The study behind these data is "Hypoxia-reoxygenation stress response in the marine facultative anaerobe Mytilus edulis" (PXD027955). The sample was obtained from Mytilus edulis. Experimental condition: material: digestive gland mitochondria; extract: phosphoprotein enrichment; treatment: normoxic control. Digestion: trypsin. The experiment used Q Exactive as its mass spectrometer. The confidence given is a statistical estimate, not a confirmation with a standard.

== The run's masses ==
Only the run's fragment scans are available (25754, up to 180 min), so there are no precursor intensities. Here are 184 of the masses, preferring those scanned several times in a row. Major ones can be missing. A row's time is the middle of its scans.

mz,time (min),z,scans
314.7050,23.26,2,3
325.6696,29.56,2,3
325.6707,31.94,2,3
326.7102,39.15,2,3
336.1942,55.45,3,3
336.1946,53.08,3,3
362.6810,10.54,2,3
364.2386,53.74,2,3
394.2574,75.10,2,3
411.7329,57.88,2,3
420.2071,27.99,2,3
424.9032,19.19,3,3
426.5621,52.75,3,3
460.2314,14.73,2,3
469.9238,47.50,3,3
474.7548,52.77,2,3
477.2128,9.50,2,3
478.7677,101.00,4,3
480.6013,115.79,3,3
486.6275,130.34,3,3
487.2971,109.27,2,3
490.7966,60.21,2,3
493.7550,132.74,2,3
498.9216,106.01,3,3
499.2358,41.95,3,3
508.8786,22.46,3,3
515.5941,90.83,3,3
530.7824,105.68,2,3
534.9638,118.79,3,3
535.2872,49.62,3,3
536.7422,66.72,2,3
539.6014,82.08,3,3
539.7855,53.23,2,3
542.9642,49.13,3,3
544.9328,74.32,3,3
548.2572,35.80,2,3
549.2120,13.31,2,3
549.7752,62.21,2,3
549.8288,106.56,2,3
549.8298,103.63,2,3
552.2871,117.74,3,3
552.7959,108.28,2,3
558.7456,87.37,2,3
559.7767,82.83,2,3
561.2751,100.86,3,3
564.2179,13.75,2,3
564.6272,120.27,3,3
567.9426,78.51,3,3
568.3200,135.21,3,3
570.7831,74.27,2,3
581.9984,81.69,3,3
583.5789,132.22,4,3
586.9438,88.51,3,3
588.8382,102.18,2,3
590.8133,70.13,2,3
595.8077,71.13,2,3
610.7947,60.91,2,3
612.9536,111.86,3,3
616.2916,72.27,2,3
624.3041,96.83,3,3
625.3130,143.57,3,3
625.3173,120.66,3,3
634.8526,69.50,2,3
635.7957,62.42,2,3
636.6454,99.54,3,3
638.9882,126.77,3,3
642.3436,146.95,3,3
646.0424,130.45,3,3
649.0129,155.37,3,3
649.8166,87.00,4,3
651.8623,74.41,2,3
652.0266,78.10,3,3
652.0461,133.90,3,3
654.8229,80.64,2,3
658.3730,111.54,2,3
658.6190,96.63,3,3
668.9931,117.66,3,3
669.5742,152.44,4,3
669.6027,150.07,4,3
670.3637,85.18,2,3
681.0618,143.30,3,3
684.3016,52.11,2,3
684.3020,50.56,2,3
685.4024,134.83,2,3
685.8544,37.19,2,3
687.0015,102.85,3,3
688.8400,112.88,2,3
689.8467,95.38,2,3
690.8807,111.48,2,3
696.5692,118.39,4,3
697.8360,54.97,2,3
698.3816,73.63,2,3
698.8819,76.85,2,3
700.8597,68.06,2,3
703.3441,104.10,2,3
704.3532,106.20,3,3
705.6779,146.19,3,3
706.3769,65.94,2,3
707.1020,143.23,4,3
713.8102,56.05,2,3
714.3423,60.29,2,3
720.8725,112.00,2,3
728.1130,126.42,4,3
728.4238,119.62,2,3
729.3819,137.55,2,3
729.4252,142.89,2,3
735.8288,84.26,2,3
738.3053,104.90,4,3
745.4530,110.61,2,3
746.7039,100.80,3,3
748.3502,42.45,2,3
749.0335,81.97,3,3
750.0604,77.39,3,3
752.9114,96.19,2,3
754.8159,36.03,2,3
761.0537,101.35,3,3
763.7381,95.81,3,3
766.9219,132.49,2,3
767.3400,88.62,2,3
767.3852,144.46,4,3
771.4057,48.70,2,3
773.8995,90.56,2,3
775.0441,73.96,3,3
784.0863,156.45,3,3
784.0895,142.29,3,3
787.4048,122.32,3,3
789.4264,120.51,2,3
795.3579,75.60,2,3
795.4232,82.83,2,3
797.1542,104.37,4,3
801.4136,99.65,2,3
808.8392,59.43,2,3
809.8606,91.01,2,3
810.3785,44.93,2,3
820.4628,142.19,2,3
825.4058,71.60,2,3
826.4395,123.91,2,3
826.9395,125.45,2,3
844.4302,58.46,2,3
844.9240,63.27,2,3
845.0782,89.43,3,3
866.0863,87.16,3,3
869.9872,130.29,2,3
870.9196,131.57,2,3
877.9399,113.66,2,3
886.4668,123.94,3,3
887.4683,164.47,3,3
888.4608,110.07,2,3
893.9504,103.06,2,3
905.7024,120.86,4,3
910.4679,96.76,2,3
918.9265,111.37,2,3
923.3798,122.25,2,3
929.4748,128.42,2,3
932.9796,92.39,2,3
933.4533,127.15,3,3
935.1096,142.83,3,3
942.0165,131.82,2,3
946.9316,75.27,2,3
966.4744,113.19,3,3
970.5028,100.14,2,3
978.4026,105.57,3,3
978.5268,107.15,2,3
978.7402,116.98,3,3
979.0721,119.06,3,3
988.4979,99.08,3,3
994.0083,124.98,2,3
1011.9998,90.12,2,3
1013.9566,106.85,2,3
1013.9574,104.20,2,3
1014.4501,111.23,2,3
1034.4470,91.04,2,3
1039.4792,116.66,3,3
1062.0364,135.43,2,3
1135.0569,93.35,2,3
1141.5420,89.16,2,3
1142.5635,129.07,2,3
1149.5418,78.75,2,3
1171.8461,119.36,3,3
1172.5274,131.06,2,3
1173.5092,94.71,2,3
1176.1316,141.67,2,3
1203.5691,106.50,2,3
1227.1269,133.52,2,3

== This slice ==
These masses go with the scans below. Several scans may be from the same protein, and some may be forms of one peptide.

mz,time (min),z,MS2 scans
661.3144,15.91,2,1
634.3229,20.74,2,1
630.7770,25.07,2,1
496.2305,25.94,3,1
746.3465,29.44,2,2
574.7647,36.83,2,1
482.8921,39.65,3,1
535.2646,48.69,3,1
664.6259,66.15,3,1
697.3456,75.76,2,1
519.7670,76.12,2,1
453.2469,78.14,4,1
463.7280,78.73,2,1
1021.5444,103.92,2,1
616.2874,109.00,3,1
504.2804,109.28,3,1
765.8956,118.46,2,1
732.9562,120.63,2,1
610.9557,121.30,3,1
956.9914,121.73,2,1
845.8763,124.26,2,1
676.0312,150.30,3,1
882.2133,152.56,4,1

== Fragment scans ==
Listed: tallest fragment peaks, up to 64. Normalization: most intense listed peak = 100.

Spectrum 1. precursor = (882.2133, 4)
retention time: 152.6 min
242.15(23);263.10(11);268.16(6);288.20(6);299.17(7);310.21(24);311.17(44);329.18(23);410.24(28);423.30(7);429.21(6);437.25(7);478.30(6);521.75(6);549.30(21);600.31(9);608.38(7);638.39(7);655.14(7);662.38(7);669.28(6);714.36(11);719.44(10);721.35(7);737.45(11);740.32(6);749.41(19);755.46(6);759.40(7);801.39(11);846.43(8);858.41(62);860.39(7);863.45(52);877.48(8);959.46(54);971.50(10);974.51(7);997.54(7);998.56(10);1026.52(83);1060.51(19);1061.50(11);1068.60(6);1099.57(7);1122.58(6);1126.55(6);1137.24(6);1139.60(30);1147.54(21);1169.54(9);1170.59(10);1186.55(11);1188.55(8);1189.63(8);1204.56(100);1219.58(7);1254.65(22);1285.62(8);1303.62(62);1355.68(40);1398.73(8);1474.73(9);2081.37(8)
Top candidate: IQSVPLVIGQFLEAVDQNTGIVGSTTGSNYYVR
Estimated probability: 90%
From: 26S proteasome regulatory subunit 6B (MEDL_19570, A0A8S3R7C5)
Ions assigned: b2 at 242.15; int. IGQ at 299.17; int. VPL at 310.21; b3-H2O at 311.17; b3 at 329.18; b4-H2O at 410.24; int. PLVI at 423.30; y3 at 437.25; y9-H2O 2+ at 521.75; y4 at 600.31; int. PLVIGQ at 608.38; b6 at 638.39; y5 at 714.36; b7-H2O at 719.44; b7 at 737.45; y6 at 801.39; y7 at 858.41; y8 at 959.46; y9 at 1060.51; y10 at 1147.54; y11-H2O at 1186.55; y11 at 1204.56; y12-H2O at 1285.62; y12 at 1303.62

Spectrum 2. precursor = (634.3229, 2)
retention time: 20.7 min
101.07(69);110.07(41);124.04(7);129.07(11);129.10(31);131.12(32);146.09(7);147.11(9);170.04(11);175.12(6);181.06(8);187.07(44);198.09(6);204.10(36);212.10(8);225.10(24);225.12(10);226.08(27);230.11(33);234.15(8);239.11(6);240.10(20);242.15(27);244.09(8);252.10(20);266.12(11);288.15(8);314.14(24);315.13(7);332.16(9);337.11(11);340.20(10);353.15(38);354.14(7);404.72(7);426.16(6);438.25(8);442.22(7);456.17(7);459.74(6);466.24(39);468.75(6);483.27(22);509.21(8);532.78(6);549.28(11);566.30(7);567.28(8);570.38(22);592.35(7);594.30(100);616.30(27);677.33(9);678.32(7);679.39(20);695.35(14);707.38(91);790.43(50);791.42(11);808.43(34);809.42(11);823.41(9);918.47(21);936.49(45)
Top candidate: LQSHQITQQNA
Estimated probability: 99%
From: MRPS22 (MEDL_51162, A0A8S3U5S4)
Ions assigned: imm Q at 101.07; imm H at 110.07; y2-NH3 at 187.07; y2 at 204.10; int. TQ-H2O at 212.10; int. SH at 225.10; b2-NH3 at 225.12; int. TQ at 230.11; b2 at 242.15; int. HQ at 266.12; y3-H2O at 314.14; y3-NH3 at 315.13; y3 at 332.16; int. QSH at 353.15; b7 2+ at 404.72; a4 at 438.25; b8-H2O 2+ at 459.74; b4 at 466.24; b8 2+ at 468.75; b9 2+ at 532.78; a5 at 566.30; b5 at 594.30; a6 at 679.39; b6 at 707.38; b7-H2O at 790.43; b7 at 808.43; b8-H2O at 918.47; b8 at 936.49

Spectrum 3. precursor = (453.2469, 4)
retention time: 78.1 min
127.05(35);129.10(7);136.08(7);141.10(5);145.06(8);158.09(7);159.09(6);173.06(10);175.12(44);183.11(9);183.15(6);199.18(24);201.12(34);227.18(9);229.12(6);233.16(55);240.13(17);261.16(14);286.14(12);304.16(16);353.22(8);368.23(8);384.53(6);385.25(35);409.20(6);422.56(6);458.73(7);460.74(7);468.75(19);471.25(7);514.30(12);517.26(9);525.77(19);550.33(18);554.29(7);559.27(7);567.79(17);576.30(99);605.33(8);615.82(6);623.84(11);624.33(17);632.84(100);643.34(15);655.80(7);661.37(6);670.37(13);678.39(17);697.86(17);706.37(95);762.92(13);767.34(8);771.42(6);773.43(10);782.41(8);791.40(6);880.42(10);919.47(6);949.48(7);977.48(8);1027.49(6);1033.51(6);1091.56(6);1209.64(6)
Top candidate: GDLLFLTNHREEPIR
Estimated probability: 99%
From: Signal peptidase complex catalytic subunit SEC11 (MEDL_33669, A0A8S3SJ12)
Ions assigned: a2 at 145.06; y1-NH3 at 158.09; b2 at 173.06; y1 at 175.12; int. LL-CO at 199.18; int. DL-CO at 201.12; int. LL at 227.18; int. DL at 229.12; int. LF-CO at 233.16; int. LF at 261.16; b3 at 286.14; y3-NH3 at 368.23; y9 3+ at 384.53; y3 at 385.25; y7 2+ at 468.75; y11 3+ at 471.25; y4 at 514.30; y8-NH3 2+ at 517.26; y8 2+ at 525.77; y9-NH3 2+ at 567.79; y9 2+ at 576.30; y10-H2O 2+ at 623.84; y10-NH3 2+ at 624.33; y10 2+ at 632.84; y5 at 643.34; y11-NH3 2+ at 697.86; y11 2+ at 706.37; y12 2+ at 762.92; y6-NH3 at 782.41; y7-NH3 at 919.47; y8-NH3 at 1033.51

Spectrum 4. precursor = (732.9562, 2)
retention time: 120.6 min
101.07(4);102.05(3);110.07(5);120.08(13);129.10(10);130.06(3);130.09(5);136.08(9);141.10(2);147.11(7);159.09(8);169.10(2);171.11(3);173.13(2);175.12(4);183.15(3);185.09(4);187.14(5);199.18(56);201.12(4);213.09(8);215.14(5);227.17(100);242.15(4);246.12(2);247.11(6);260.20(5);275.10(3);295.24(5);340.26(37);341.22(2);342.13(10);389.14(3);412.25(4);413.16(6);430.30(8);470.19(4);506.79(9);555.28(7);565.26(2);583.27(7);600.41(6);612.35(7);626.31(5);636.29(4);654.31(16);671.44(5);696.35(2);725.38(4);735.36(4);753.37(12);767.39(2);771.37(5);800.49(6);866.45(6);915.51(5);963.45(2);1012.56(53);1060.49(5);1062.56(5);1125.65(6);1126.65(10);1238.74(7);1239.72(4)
Top candidate: IIIIPDEAGLAVLK
Estimated probability: 99%
From: Uncharacterized protein (MEDL_5652, A0A8S3Q6Q1)
Ions assigned: imm E at 102.05; y1-H2O at 129.10; y1-NH3 at 130.09; y1 at 147.11; int. GL at 171.11; int. PD-CO at 185.09; a2 at 199.18; int. PD at 213.09; b2 at 227.17; int. AGL at 242.15; y2 at 260.20; b3 at 340.26; int. GLAV at 341.22; int. PDE at 342.13; int. PDEA at 413.16; y4 at 430.30; int. PDEAG at 470.19; y10 2+ at 506.79; int. PDEAGL at 583.27; y6 at 600.41; y7 at 671.44; y8 at 800.49; y9 at 915.51; y10 at 1012.56; y11 at 1125.65; y12 at 1238.74

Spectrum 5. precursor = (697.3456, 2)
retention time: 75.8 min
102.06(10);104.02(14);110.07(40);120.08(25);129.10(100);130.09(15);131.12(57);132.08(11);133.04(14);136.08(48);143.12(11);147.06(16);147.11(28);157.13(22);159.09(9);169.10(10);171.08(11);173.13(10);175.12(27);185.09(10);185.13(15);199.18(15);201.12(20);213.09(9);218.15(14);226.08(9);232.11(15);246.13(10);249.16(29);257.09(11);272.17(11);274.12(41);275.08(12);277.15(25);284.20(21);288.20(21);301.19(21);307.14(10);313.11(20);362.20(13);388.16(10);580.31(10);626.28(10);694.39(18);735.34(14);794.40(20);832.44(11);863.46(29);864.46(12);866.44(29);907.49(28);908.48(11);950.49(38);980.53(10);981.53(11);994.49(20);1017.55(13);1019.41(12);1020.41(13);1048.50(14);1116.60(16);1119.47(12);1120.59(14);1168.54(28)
Top candidate: not identified

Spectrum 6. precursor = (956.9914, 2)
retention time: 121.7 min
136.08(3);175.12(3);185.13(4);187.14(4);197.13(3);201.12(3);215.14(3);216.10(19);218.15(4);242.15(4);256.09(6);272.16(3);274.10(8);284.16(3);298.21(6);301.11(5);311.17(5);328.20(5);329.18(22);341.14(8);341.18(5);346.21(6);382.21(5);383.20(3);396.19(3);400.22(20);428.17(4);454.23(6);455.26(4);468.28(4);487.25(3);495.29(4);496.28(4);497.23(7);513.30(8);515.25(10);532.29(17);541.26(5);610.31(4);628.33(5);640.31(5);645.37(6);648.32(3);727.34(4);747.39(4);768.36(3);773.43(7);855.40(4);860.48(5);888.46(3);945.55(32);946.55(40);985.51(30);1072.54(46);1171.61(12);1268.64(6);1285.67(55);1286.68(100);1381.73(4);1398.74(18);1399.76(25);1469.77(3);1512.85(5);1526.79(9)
Top candidate: GDTLGALNVSPDQLWQAK
Estimated probability: 99%
From: Sidoreflexin (MEDL_59934, A0A8S3UQR7)
Ions assigned: int. AL at 185.13; int. TL-CO at 187.14; int. TL-H2O at 197.13; y2-NH3 at 201.12; int. TL at 215.14; y2 at 218.15; int. QL at 242.15; b3-H2O at 256.09; int. TLG at 272.16; b3 at 274.10; int. VSP at 284.16; y3-H2O at 328.20; y3-NH3 at 329.18; int. PDQ at 341.14; y3 at 346.21; int. SPDQ at 428.17; int. PDQL at 454.23; a6 at 487.25; b6-H2O at 497.23; b6 at 515.25; y4 at 532.29; b7-H2O at 610.31; b7 at 628.33; int. PDQLW at 640.31; y5 at 645.37; y6 at 773.43; y7 at 888.46; y8 at 985.51; y9 at 1072.54; y10 at 1171.61; y12 at 1398.74; y13 at 1469.77; y14 at 1526.79

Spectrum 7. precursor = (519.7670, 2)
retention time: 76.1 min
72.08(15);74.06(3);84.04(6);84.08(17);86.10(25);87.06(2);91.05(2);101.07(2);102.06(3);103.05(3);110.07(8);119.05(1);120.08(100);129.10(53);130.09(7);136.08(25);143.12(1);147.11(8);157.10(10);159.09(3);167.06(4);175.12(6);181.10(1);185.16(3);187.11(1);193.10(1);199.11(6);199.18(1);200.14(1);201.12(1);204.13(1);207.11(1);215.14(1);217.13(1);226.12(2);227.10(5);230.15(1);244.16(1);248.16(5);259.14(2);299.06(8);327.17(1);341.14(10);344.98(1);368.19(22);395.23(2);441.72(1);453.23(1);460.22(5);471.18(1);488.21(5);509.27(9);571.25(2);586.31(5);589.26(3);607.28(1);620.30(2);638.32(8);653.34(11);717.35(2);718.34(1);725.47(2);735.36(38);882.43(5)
Top candidate: GVFPENFTK
Estimated probability: 99%
From: AMPH (MEDL_17398, A0A8S3R7Y7)
Ions assigned: imm V at 72.08; imm T at 74.06; imm E-H2O at 84.04; imm K-NH3 at 84.08; imm N at 87.06; imm E at 102.06; imm F at 120.08; a2 at 129.10; y1-NH3 at 130.09; y1 at 147.11; b2 at 157.10; int. PE-CO at 199.11; int. PE at 227.10; y2-H2O at 230.15; y2 at 248.16; int. PEN at 341.14; y6 2+ at 368.19; y3 at 395.23; y7 2+ at 441.72; int. FPEN at 488.21; y4 at 509.27; int. PENFT at 589.26; y5-H2O at 620.30; y5 at 638.32; y6-H2O at 717.35; y6-NH3 at 718.34; y6 at 735.36; y7 at 882.43

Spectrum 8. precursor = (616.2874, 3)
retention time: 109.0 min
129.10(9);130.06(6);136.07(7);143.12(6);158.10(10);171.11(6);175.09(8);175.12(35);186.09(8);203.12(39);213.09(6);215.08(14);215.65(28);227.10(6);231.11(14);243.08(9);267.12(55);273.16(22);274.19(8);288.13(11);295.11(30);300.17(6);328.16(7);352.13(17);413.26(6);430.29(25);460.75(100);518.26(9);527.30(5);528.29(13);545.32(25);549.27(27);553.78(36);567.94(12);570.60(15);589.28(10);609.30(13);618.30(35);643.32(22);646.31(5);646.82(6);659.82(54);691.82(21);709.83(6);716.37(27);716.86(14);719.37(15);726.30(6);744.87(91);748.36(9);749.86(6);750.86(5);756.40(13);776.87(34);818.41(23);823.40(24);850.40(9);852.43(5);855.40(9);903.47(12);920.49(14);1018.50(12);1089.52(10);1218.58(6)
Top candidate: M[+15.9949]FGLM[+15.9949]EADFLDDVRR
Estimated probability: 99%
From: Signal peptidase complex catalytic subunit SEC11 (MEDL_33669, A0A8S3SJ12)
Ions assigned: int. GL-CO at 143.12; int. GL at 171.11; y1 at 175.12; y3 2+ at 215.65; b2-CH4SO at 231.11; a2 at 267.12; y4 2+ at 273.16; b3-CH4SO at 288.13; b2 at 295.11; b3 at 352.13; y3-NH3 at 413.26; y3 at 430.29; y7 2+ at 460.75; y8 2+ at 518.26; y4-H2O at 527.30; y4-NH3 at 528.29; y4 at 545.32; y9 2+ at 553.78; y10-H2O 2+ at 609.30; y10 2+ at 618.30; y5-NH3 at 643.32; y11-CH4SO 2+ at 659.82; y11 2+ at 691.82; y12-CH4SO 2+ at 716.37; y13-CH4SO 2+ at 744.87; y12 2+ at 748.36; y6-NH3 at 756.40; y13 2+ at 776.87; y14-CH4SO 2+ at 818.41; y14 2+ at 850.40; y7-NH3 at 903.47; y7 at 920.49; y8-NH3 at 1018.50; y9-NH3 at 1089.52; y10-NH3 at 1218.58

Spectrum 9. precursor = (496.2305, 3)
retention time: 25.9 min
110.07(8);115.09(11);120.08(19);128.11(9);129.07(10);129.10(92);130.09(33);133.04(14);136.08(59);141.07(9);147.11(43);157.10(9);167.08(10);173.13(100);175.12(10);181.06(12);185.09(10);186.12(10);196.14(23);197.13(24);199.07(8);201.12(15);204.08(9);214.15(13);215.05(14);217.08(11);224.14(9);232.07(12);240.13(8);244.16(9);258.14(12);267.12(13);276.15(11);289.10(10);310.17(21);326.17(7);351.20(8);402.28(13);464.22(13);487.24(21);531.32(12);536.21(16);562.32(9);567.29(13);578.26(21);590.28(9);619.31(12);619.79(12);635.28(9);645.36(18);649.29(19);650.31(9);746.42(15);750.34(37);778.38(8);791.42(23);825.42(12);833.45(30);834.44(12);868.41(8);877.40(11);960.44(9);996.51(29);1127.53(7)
Top candidate: AC[+57.0215]QMYSTNEVRK
Estimated probability: 99%
From: MRPS22 (MEDL_51162, A0A8S3U5S4)
Ions assigned: y1-H2O at 129.10; y1-NH3 at 130.09; imm C(cam) at 133.04; imm Y at 136.08; y1 at 147.11; a2 at 204.08; b2 at 232.07; y3 at 402.28; y4 at 531.32; y10-NH3 2+ at 619.79; y5 at 645.36; y6 at 746.42; y7 at 833.45; y8 at 996.51

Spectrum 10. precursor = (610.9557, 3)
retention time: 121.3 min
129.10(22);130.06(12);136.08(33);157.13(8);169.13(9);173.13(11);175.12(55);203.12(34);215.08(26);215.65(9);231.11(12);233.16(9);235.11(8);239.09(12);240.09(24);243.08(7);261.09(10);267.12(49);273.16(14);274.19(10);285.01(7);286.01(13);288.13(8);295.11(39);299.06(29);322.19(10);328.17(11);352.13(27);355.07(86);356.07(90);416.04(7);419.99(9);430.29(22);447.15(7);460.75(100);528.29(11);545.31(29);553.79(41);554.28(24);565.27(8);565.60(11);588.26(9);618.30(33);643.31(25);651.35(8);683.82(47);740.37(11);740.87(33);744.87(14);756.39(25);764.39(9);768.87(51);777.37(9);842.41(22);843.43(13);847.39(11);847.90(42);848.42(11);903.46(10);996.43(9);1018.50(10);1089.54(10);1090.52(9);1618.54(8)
Against scan 8, this peptide measures about 16.00 Da lighter. Recurring here: that scan's y1, y3, y3 2+, y4, y4 2+, y7 2+, y9 2+ and y10 2+. Shifted by that mass, divided by the ion's charge: that scan's y11 2+ to 683.82, y12 2+ to 740.37, y13 2+ to 768.87, y14 2+ to 842.41.
Top candidate: M[+15.9949]FGLMEADFLDDVRR
Estimated probability: 99%
From: Signal peptidase complex catalytic subunit SEC11 (MEDL_33669, A0A8S3SJ12)
Ions assigned: y1 at 175.12; y3 2+ at 215.65; b2-CH4SO at 231.11; int. ME at 261.09; a2 at 267.12; y4 2+ at 273.16; b3-CH4SO at 288.13; b2 at 295.11; b3 at 352.13; y3 at 430.29; int. MEAD at 447.15; y7 2+ at 460.75; y4-NH3 at 528.29; y4 at 545.31; y9 2+ at 553.79; y10 2+ at 618.30; y5-NH3 at 643.31; y11 2+ at 683.82; y12 2+ at 740.37; y6-NH3 at 756.39; y13 2+ at 768.87; y14 2+ at 842.41; y7-NH3 at 903.46; y8-NH3 at 1018.50; y9-NH3 at 1089.54

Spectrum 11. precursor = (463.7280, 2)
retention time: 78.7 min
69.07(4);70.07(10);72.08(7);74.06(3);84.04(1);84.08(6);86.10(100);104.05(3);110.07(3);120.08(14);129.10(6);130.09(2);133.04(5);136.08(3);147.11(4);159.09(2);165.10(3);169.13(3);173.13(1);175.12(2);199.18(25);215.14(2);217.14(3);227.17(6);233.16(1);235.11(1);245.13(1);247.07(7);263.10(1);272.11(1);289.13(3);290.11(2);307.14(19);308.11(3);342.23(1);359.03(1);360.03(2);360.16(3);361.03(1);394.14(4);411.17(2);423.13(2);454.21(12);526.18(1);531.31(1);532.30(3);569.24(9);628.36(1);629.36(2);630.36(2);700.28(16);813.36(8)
Top candidate: ILMDFC[+57.0215]K
Estimated probability: 99%
From: MRPS22 (MEDL_51162, A0A8S3U5S4)
Ions assigned: imm K-NH3 at 84.08; imm L/I at 86.10; imm M at 104.05; imm F at 120.08; y1-H2O at 129.10; y1-NH3 at 130.09; imm C(cam) at 133.04; y1 at 147.11; a2 at 199.18; int. LM-CO at 217.14; b2 at 227.17; int. DF-CO at 235.11; int. LM at 245.13; int. MD at 247.07; int. DF at 263.10; y2-H2O at 289.13; y2-NH3 at 290.11; y2 at 307.14; int. FC[+57.0215] at 308.11; int. LMD at 360.16; int. MDF at 394.14; int. DFC[+57.0215] at 423.13; y3 at 454.21; y4 at 569.24; y5 at 700.28; y6 at 813.36

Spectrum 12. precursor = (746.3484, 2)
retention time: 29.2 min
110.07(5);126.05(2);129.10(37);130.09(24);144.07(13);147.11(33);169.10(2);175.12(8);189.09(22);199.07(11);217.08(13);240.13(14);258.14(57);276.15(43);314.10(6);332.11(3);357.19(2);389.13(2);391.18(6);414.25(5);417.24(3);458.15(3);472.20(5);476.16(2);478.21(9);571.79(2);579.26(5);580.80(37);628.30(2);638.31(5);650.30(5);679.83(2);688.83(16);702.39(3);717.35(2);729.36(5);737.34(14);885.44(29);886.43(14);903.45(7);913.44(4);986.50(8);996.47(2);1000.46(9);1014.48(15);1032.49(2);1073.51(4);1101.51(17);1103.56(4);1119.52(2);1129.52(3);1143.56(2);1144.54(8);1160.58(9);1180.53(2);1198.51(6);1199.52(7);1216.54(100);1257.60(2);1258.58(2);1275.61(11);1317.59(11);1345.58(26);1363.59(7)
Top candidate: DTDGSLRPATSDEK
Estimated probability: 99%
From: MRPS22 (MEDL_51162, A0A8S3U5S4)
Ions assigned: y1-H2O at 129.10; y1-NH3 at 130.09; y1 at 147.11; int. PA at 169.10; a2 at 189.09; b2-H2O at 199.07; b2 at 217.08; y2-H2O at 258.14; y2 at 276.15; b3-H2O at 314.10; b3 at 332.11; b4 at 389.13; y3 at 391.18; int. GSLR at 414.25; b5-H2O at 458.15; int. PATSD at 472.20; b5 at 476.16; y4 at 478.21; y11-H2O 2+ at 571.79; y5 at 579.26; y11 2+ at 580.80; y12 2+ at 638.31; y6 at 650.30; y13-H2O 2+ at 679.83; y13 2+ at 688.83; prec-H2O 2+ at 737.34; y8-H2O at 885.44; y8 at 903.45; b10-H2O at 996.47; b10 at 1014.48; a11 at 1073.51; b11 at 1101.51; y10 at 1103.56; y11-NH3 at 1143.56; y11 at 1160.58; b12-NH3 at 1199.52; b12 at 1216.54; y12-H2O at 1257.60; y12-NH3 at 1258.58; y12 at 1275.61; a13 at 1317.59; b13 at 1345.58

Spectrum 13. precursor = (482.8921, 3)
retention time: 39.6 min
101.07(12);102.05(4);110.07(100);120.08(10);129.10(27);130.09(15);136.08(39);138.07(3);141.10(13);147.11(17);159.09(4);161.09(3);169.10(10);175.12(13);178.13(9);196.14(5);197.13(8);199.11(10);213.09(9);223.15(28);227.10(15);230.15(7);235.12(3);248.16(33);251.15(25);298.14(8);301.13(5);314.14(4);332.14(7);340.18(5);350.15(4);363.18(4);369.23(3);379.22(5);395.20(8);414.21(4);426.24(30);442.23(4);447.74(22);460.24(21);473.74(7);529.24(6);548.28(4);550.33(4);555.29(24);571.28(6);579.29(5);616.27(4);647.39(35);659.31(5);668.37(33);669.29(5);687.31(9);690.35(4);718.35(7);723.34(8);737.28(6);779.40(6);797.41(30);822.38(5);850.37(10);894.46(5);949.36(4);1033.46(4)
Top candidate: HLYDSAYHPDTK
Estimated probability: 99%
From: Sidoreflexin (MEDL_59934, A0A8S3UQR7)
Ions assigned: imm H at 110.07; y1-H2O at 129.10; y1-NH3 at 130.09; imm Y at 136.08; y1 at 147.11; int. PD at 213.09; a2 at 223.15; y2-H2O at 230.15; int. HP at 235.12; y2 at 248.16; b2 at 251.15; int. YH at 301.13; int. PDT at 314.14; int. HPD at 350.15; y3 at 363.18; b3 at 414.21; y4-H2O at 442.23; y4 at 460.24; b4 at 529.24; y5-H2O at 579.29; b5 at 616.27; a6 at 659.31; b6 at 687.31; a7 at 822.38; b7 at 850.37; y9 at 1033.46
Apparently also in the isolation window: APELEGPPR, 2+, precursor 483.26. Ions: b2 at 169.10; y1 at 175.12; b3 at 298.14; y3 at 369.23; y4 at 426.24; y5 at 555.29; y6 at 668.37; y7 at 797.41; y8 at 894.46

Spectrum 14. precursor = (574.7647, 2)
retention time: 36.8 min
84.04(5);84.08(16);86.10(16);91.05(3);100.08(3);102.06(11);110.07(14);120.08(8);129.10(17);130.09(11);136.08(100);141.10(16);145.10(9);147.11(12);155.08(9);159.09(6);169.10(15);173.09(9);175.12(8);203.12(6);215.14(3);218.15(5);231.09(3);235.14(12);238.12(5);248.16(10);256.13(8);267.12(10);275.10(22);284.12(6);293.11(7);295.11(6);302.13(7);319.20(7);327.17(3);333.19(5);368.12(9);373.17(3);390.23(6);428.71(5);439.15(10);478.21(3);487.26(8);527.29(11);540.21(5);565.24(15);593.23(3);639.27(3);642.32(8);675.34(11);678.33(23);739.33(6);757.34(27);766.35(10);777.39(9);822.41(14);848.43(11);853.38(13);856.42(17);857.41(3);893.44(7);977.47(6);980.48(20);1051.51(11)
Top candidate: [+42.0106]-SYVDDHATAK
Estimated probability: 99%
From: Serine/threonine-protein phosphatase (MEDL_12399, A0A8S3QX18)
Ions assigned: imm K-NH3 at 84.08; a1 at 102.06; imm H at 110.07; y1-H2O at 129.10; y1-NH3 at 130.09; imm Y at 136.08; y1 at 147.11; y2 at 218.15; b2-H2O at 275.10; b2 at 293.11; y3 at 319.20; int. DDH at 368.12; y4 at 390.23; y8 2+ at 428.71; int. DDHA at 439.15; y5 at 527.29; y6 at 642.32; y7-H2O at 739.33; y7 at 757.34; y8 at 856.42

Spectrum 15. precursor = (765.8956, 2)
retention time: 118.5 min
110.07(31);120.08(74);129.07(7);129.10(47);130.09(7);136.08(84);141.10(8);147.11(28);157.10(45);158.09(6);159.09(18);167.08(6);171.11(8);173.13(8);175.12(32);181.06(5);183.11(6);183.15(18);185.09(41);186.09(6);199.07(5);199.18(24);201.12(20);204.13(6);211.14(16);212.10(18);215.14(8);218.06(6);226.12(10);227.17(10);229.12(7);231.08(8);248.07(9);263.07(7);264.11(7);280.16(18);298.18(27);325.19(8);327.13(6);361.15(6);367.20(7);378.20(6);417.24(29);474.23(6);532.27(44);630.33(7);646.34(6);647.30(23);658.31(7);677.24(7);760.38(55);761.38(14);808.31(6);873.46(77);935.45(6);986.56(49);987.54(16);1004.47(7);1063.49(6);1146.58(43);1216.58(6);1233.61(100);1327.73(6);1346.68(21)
Top candidate: SPLSC[+57.0215]IIIDDIER
Estimated probability: 99%
From: Vesicle-fusing ATPase (MEDL_66060, A0A8S3VEG0)
Ions assigned: a2 at 157.10; y1-NH3 at 158.09; b2-H2O at 167.08; int. LS-CO at 173.13; y1 at 175.12; int. LS-H2O at 183.11; int. PL-CO at 183.15; b2 at 185.09; int. II-CO at 199.18; int. LS at 201.12; int. PL at 211.14; int. II at 227.17; int. ID at 229.12; int. SC[+57.0215] at 248.07; b3-H2O at 280.16; b3 at 298.18; int. LSC[+57.0215] at 361.15; b4-H2O at 367.20; y3 at 417.24; int. LSC[+57.0215]I at 474.23; y4 at 532.27; y5 at 647.30; y6 at 760.38; y7 at 873.46; y8 at 986.56; y9 at 1146.58; y10-NH3 at 1216.58; y10 at 1233.61

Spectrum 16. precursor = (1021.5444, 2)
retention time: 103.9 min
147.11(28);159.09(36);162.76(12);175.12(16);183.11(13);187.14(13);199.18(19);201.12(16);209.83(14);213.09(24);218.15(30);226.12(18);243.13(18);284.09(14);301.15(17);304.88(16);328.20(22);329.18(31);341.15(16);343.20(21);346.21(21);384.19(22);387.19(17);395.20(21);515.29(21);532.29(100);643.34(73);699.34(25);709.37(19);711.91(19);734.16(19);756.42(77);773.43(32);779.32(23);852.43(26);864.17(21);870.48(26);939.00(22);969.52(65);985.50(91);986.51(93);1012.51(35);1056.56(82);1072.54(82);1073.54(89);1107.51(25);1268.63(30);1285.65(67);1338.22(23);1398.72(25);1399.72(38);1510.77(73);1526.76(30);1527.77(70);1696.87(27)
Top candidate: KGDTLGALNVSPDQLWQAK isolated at M+1
Estimated probability: 99%
From: Sidoreflexin (MEDL_59934, A0A8S3UQR7)
Ions assigned: y1 at 147.11; imm W at 159.09; y2-NH3 at 201.12; int. PD at 213.09; y2 at 218.15; b3 at 301.15; y3-H2O at 328.20; y3-NH3 at 329.18; int. PDQ at 341.15; y3 at 346.21; b4-H2O at 384.19; int. GDTL at 387.19; b5 at 515.29; y4 at 532.29; b7 at 643.34; b8 at 756.42; y6 at 773.43; b9 at 870.48; b10 at 969.52; y8 at 985.50; y8 13C at 986.51; prec-NH3 2+ at 1012.51; b11 at 1056.56; y9 at 1072.54; y9 13C at 1073.54; b13 at 1268.63; y11 at 1285.65; y12 at 1398.72; y12 13C at 1399.72

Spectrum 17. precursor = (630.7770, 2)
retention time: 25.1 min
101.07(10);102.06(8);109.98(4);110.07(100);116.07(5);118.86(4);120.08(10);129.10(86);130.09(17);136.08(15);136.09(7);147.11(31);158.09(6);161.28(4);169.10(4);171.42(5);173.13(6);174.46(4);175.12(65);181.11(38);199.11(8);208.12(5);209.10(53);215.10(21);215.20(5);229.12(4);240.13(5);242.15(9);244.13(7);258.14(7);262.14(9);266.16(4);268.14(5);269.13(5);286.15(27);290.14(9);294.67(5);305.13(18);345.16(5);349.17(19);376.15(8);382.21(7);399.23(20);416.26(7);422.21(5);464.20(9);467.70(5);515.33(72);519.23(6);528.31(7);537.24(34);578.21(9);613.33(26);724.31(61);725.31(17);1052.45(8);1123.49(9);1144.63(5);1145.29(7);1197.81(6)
Top candidate: HANVDPYDSDK
Estimated probability: 99%
From: Vesicle-fusing ATPase (MEDL_66060, A0A8S3VEG0)
Ions assigned: imm H at 110.07; y1-H2O at 129.10; y1-NH3 at 130.09; imm Y at 136.08; y1 at 147.11; a2 at 181.11; b2 at 209.10; int. VD at 215.10; y2-H2O at 244.13; y2 at 262.14; b5 2+ at 269.13; b3-H2O at 305.13; y3 at 349.17; int. DPY at 376.15; b4 at 422.21; y4 at 464.20; b5-H2O at 519.23; b5 at 537.24; int. PYDSD at 578.21; y6 at 724.31; y9 at 1052.45; y10 at 1123.49

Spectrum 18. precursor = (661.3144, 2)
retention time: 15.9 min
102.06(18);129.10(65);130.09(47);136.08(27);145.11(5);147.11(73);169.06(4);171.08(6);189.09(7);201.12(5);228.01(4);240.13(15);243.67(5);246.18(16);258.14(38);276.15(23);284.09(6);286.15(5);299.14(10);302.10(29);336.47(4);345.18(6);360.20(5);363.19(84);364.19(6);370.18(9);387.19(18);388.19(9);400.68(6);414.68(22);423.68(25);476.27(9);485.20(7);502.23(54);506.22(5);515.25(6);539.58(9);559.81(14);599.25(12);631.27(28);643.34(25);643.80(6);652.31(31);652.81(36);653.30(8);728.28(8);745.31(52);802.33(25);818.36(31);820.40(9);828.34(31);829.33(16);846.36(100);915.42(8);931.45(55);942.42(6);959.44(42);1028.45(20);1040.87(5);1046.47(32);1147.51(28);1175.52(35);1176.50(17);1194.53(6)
Top candidate: RETDENTISEK
Estimated probability: 99%
From: MRPS22 (MEDL_51162, A0A8S3U5S4)
Ions assigned: imm E at 102.06; y1-H2O at 129.10; y1-NH3 at 130.09; y1 at 147.11; int. IS at 201.12; y2-H2O at 258.14; y2 at 276.15; b2 at 286.15; y3-H2O at 345.18; y3 at 363.19; b7-H2O 2+ at 414.68; b7 2+ at 423.68; y4 at 476.27; b4-NH3 at 485.20; b4 at 502.23; b5 at 631.27; prec-H2O 2+ at 652.31; prec-NH3 2+ at 652.81; b6-NH3 at 728.28; b6 at 745.31; a7 at 818.36; y7 at 820.40; b7-NH3 at 829.33; b7 at 846.36; a8 at 931.45; b8-NH3 at 942.42; b8 at 959.44; b9-H2O at 1028.45; b9 at 1046.47; y10-H2O at 1147.51; b10 at 1175.52

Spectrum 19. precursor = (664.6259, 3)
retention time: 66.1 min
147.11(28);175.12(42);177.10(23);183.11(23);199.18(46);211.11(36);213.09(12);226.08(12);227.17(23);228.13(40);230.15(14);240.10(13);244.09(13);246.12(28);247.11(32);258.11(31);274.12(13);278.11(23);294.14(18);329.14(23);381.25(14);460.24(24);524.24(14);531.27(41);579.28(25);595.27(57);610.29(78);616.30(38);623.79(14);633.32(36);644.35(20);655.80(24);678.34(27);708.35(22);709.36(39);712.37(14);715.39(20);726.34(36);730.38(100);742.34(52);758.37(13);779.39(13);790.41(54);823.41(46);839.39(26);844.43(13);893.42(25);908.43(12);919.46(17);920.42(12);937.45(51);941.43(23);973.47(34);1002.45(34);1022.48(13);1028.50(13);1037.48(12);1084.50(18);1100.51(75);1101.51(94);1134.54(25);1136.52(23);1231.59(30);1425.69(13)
Top candidate: SSTAMSNINESQFATEM[+15.9949]K
Estimated probability: 85%
Competing matches: SSTAM[+15.9949]SNINESQFATEMK 5%
From: Peroxisomal membrane protein PEX14 (MEDL_43298, A0A8S3TNN7)
Ions assigned (first sequence): y1 at 147.11; y2-CH4SO at 230.15; b3-H2O at 258.11; y2 at 294.14; b4-H2O at 329.14; y4-CH4SO at 460.24; y4 at 524.24; y5-CH4SO at 531.27; y5 at 595.27; y6-CH4SO at 678.34; y6 at 742.34; y8-CH4SO at 893.42; y10-CH4SO at 1136.52

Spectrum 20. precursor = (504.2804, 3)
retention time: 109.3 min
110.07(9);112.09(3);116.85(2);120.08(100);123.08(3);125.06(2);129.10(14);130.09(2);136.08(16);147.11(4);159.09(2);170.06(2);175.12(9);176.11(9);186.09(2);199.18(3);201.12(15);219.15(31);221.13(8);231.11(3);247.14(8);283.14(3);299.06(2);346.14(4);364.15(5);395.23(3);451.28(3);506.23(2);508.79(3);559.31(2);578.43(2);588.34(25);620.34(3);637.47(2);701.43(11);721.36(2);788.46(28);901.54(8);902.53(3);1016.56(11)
Top candidate: FVFTDISIGLKDR
Estimated probability: 99%
From: MRPS22 (MEDL_51162, A0A8S3U5S4)
Ions assigned: imm R-NH3 at 112.09; imm F at 120.08; y1 at 175.12; int. IS at 201.12; a2 at 219.15; b2 at 247.14; int. FTD-H2O at 346.14; int. FTD at 364.15; y8 2+ at 451.28; y9 2+ at 508.79; y10 2+ at 559.31; y5 at 588.34; y6 at 701.43; y7 at 788.46; y8 at 901.54; y9 at 1016.56

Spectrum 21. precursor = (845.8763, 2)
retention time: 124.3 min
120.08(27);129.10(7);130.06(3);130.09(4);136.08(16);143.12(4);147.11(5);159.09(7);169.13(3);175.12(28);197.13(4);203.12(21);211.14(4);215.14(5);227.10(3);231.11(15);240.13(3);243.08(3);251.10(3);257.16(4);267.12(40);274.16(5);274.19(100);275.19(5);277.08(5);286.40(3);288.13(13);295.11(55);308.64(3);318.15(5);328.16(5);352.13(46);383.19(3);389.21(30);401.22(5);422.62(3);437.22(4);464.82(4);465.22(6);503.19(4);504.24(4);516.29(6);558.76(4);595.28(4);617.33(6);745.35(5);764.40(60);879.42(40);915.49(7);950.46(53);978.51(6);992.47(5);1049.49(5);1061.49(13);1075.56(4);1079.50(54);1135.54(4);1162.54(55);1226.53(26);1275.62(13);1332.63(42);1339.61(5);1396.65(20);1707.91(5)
Compared with scan 10, this peptide measures about 140.11 Da lighter. The peaks in common include that scan's b2, b3 and y1.
Top candidate: M[+15.9949]FGLM[+15.9949]EADFLDDVR
Estimated probability: 99%
From: Signal peptidase complex catalytic subunit SEC11 (MEDL_33669, A0A8S3SJ12)
Ions assigned: imm F at 120.08; y1 at 175.12; b2-CH4SO at 231.11; y2-NH3 at 257.16; a2 at 267.12; y2 at 274.19; int. M[+15.9949]E at 277.08; b3-CH4SO at 288.13; b2 at 295.11; int. GLM[+15.9949] at 318.15; b3 at 352.13; y3 at 389.21; b4-CH4SO at 401.22; a4 at 437.22; b4 at 465.22; y4 at 504.24; y5 at 617.33; y6 at 764.40; y7 at 879.42; y8 at 950.46; y9-H2O at 1061.49; y9 at 1079.50; y10-CH4SO at 1162.54; y10 at 1226.53; y11-CH4SO at 1275.62; y12-CH4SO at 1332.63; y11 at 1339.61; y12 at 1396.65

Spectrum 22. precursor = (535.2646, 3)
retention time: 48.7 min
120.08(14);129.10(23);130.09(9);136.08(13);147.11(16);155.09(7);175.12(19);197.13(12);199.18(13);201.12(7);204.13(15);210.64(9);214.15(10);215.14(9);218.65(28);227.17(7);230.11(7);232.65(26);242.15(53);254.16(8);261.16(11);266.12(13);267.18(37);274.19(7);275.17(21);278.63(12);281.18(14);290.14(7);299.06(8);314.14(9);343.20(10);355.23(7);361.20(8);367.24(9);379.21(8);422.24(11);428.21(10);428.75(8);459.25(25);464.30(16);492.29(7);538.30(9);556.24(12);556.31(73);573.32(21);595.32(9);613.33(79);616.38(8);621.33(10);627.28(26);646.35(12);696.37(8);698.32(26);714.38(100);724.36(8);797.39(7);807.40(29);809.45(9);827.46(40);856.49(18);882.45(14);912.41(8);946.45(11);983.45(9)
Top candidate: C[+57.0215]PSSTDVPIKDEVR isolated at M+1
Estimated probability: 60%
From: STAB2 (MEDL_8430, A0A8S3Q8W6), if the peptide is right
Ions assigned: y1 at 175.12; y2 at 274.19; y7 2+ at 428.75; y5 at 646.35; y7 at 856.49

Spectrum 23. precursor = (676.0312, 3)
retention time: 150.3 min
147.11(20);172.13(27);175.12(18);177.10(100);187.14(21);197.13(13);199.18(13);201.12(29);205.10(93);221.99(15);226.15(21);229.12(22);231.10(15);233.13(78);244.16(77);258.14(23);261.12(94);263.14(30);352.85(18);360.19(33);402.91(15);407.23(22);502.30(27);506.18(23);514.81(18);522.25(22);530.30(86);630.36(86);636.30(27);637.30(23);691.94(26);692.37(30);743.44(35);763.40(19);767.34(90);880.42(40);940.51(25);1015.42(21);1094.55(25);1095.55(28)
Top candidate: GFVPYVGIVTILMNDYPK
Estimated probability: 99%
From: Signal peptidase complex catalytic subunit SEC11 (MEDL_33669, A0A8S3SJ12)
Ions assigned: y1 at 147.11; a2 at 177.10; b2 at 205.10; y2-H2O at 226.15; y2 at 244.16; int. VPY at 360.19; y3 at 407.23; y4 at 522.25; int. PYVGI at 530.30; y5 at 636.30; y6 at 767.34; y7 at 880.42; y9 at 1094.55; y9 13C at 1095.55

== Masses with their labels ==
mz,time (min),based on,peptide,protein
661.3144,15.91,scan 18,RETDENTISEK,MRPS22 (A0A8S3U5S4)
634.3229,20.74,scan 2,LQSHQITQQNA,MRPS22 (A0A8S3U5S4)
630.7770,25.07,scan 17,HANVDPYDSDK,Vesicle-fusing ATPase (A0A8S3VEG0)
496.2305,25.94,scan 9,AC[+57.0215]QMYSTNEVRK,MRPS22 (A0A8S3U5S4)
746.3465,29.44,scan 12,DTDGSLRPATSDEK,MRPS22 (A0A8S3U5S4)
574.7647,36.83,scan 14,[+42.0106]-SYVDDHATAK,Serine/threonine-protein phosphatase (A0A8S3QX18)
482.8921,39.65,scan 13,HLYDSAYHPDTK,Sidoreflexin (A0A8S3UQR7)
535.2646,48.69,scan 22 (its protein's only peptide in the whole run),C[+57.0215]PSSTDVPIKDEVR isolated at M+1 (uncertain),"STAB2 (A0A8S3Q8W6), if the peptide is right (rests on one peptide)"
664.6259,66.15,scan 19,SSTAMSNINESQFATEM[+15.9949]K (site uncertain),Peroxisomal membrane protein PEX14 (A0A8S3TNN7)
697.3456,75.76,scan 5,unknown,-
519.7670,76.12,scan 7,GVFPENFTK,AMPH (A0A8S3R7Y7)
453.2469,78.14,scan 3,GDLLFLTNHREEPIR,Signal peptidase complex catalytic subunit SEC11 (A0A8S3SJ12)
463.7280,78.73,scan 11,ILMDFC[+57.0215]K,MRPS22 (A0A8S3U5S4)
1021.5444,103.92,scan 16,KGDTLGALNVSPDQLWQAK isolated at M+1,Sidoreflexin (A0A8S3UQR7)
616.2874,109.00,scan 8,M[+15.9949]FGLM[+15.9949]EADFLDDVRR,Signal peptidase complex catalytic subunit SEC11 (A0A8S3SJ12)
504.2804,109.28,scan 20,FVFTDISIGLKDR,MRPS22 (A0A8S3U5S4)
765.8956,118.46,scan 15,SPLSC[+57.0215]IIIDDIER,Vesicle-fusing ATPase (A0A8S3VEG0)
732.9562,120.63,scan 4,IIIIPDEAGLAVLK,Uncharacterized protein (A0A8S3Q6Q1)
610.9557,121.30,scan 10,M[+15.9949]FGLMEADFLDDVRR,Signal peptidase complex catalytic subunit SEC11 (A0A8S3SJ12)
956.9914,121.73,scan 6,GDTLGALNVSPDQLWQAK,Sidoreflexin (A0A8S3UQR7)
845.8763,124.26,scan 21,M[+15.9949]FGLM[+15.9949]EADFLDDVR,Signal peptidase complex catalytic subunit SEC11 (A0A8S3SJ12)
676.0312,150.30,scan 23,GFVPYVGIVTILMNDYPK,Signal peptidase complex catalytic subunit SEC11 (A0A8S3SJ12)
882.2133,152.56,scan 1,IQSVPLVIGQFLEAVDQNTGIVGSTTGSNYYVR,26S proteasome regulatory subunit 6B (A0A8S3R7C5)

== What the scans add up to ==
- Scans 2, 9, 11, 12, 18 and 20: 6 peptides of MRPS22 (MEDL_51162, A0A8S3U5S4). These scans cover residues 76-88, 96-109, 112-123, 270-280, 283-289 and 311-321 of its 321 residues.
- Scans 3, 8, 10, 21 and 23: 4 peptides of Signal peptidase complex catalytic subunit SEC11 (MEDL_33669, A0A8S3SJ12). These scans cover residues 1-15, 67-81 and 133-150 of its 168 residues.
- Scans 6, 13 and 16: 3 peptides of Sidoreflexin (MEDL_59934, A0A8S3UQR7). These scans cover residues 41-71 of its 306 residues.
- Scans 15 and 17: 2 peptides of Vesicle-fusing ATPase (MEDL_66060, A0A8S3VEG0). These scans cover residues 120-130 and 608-620 of its 754 residues.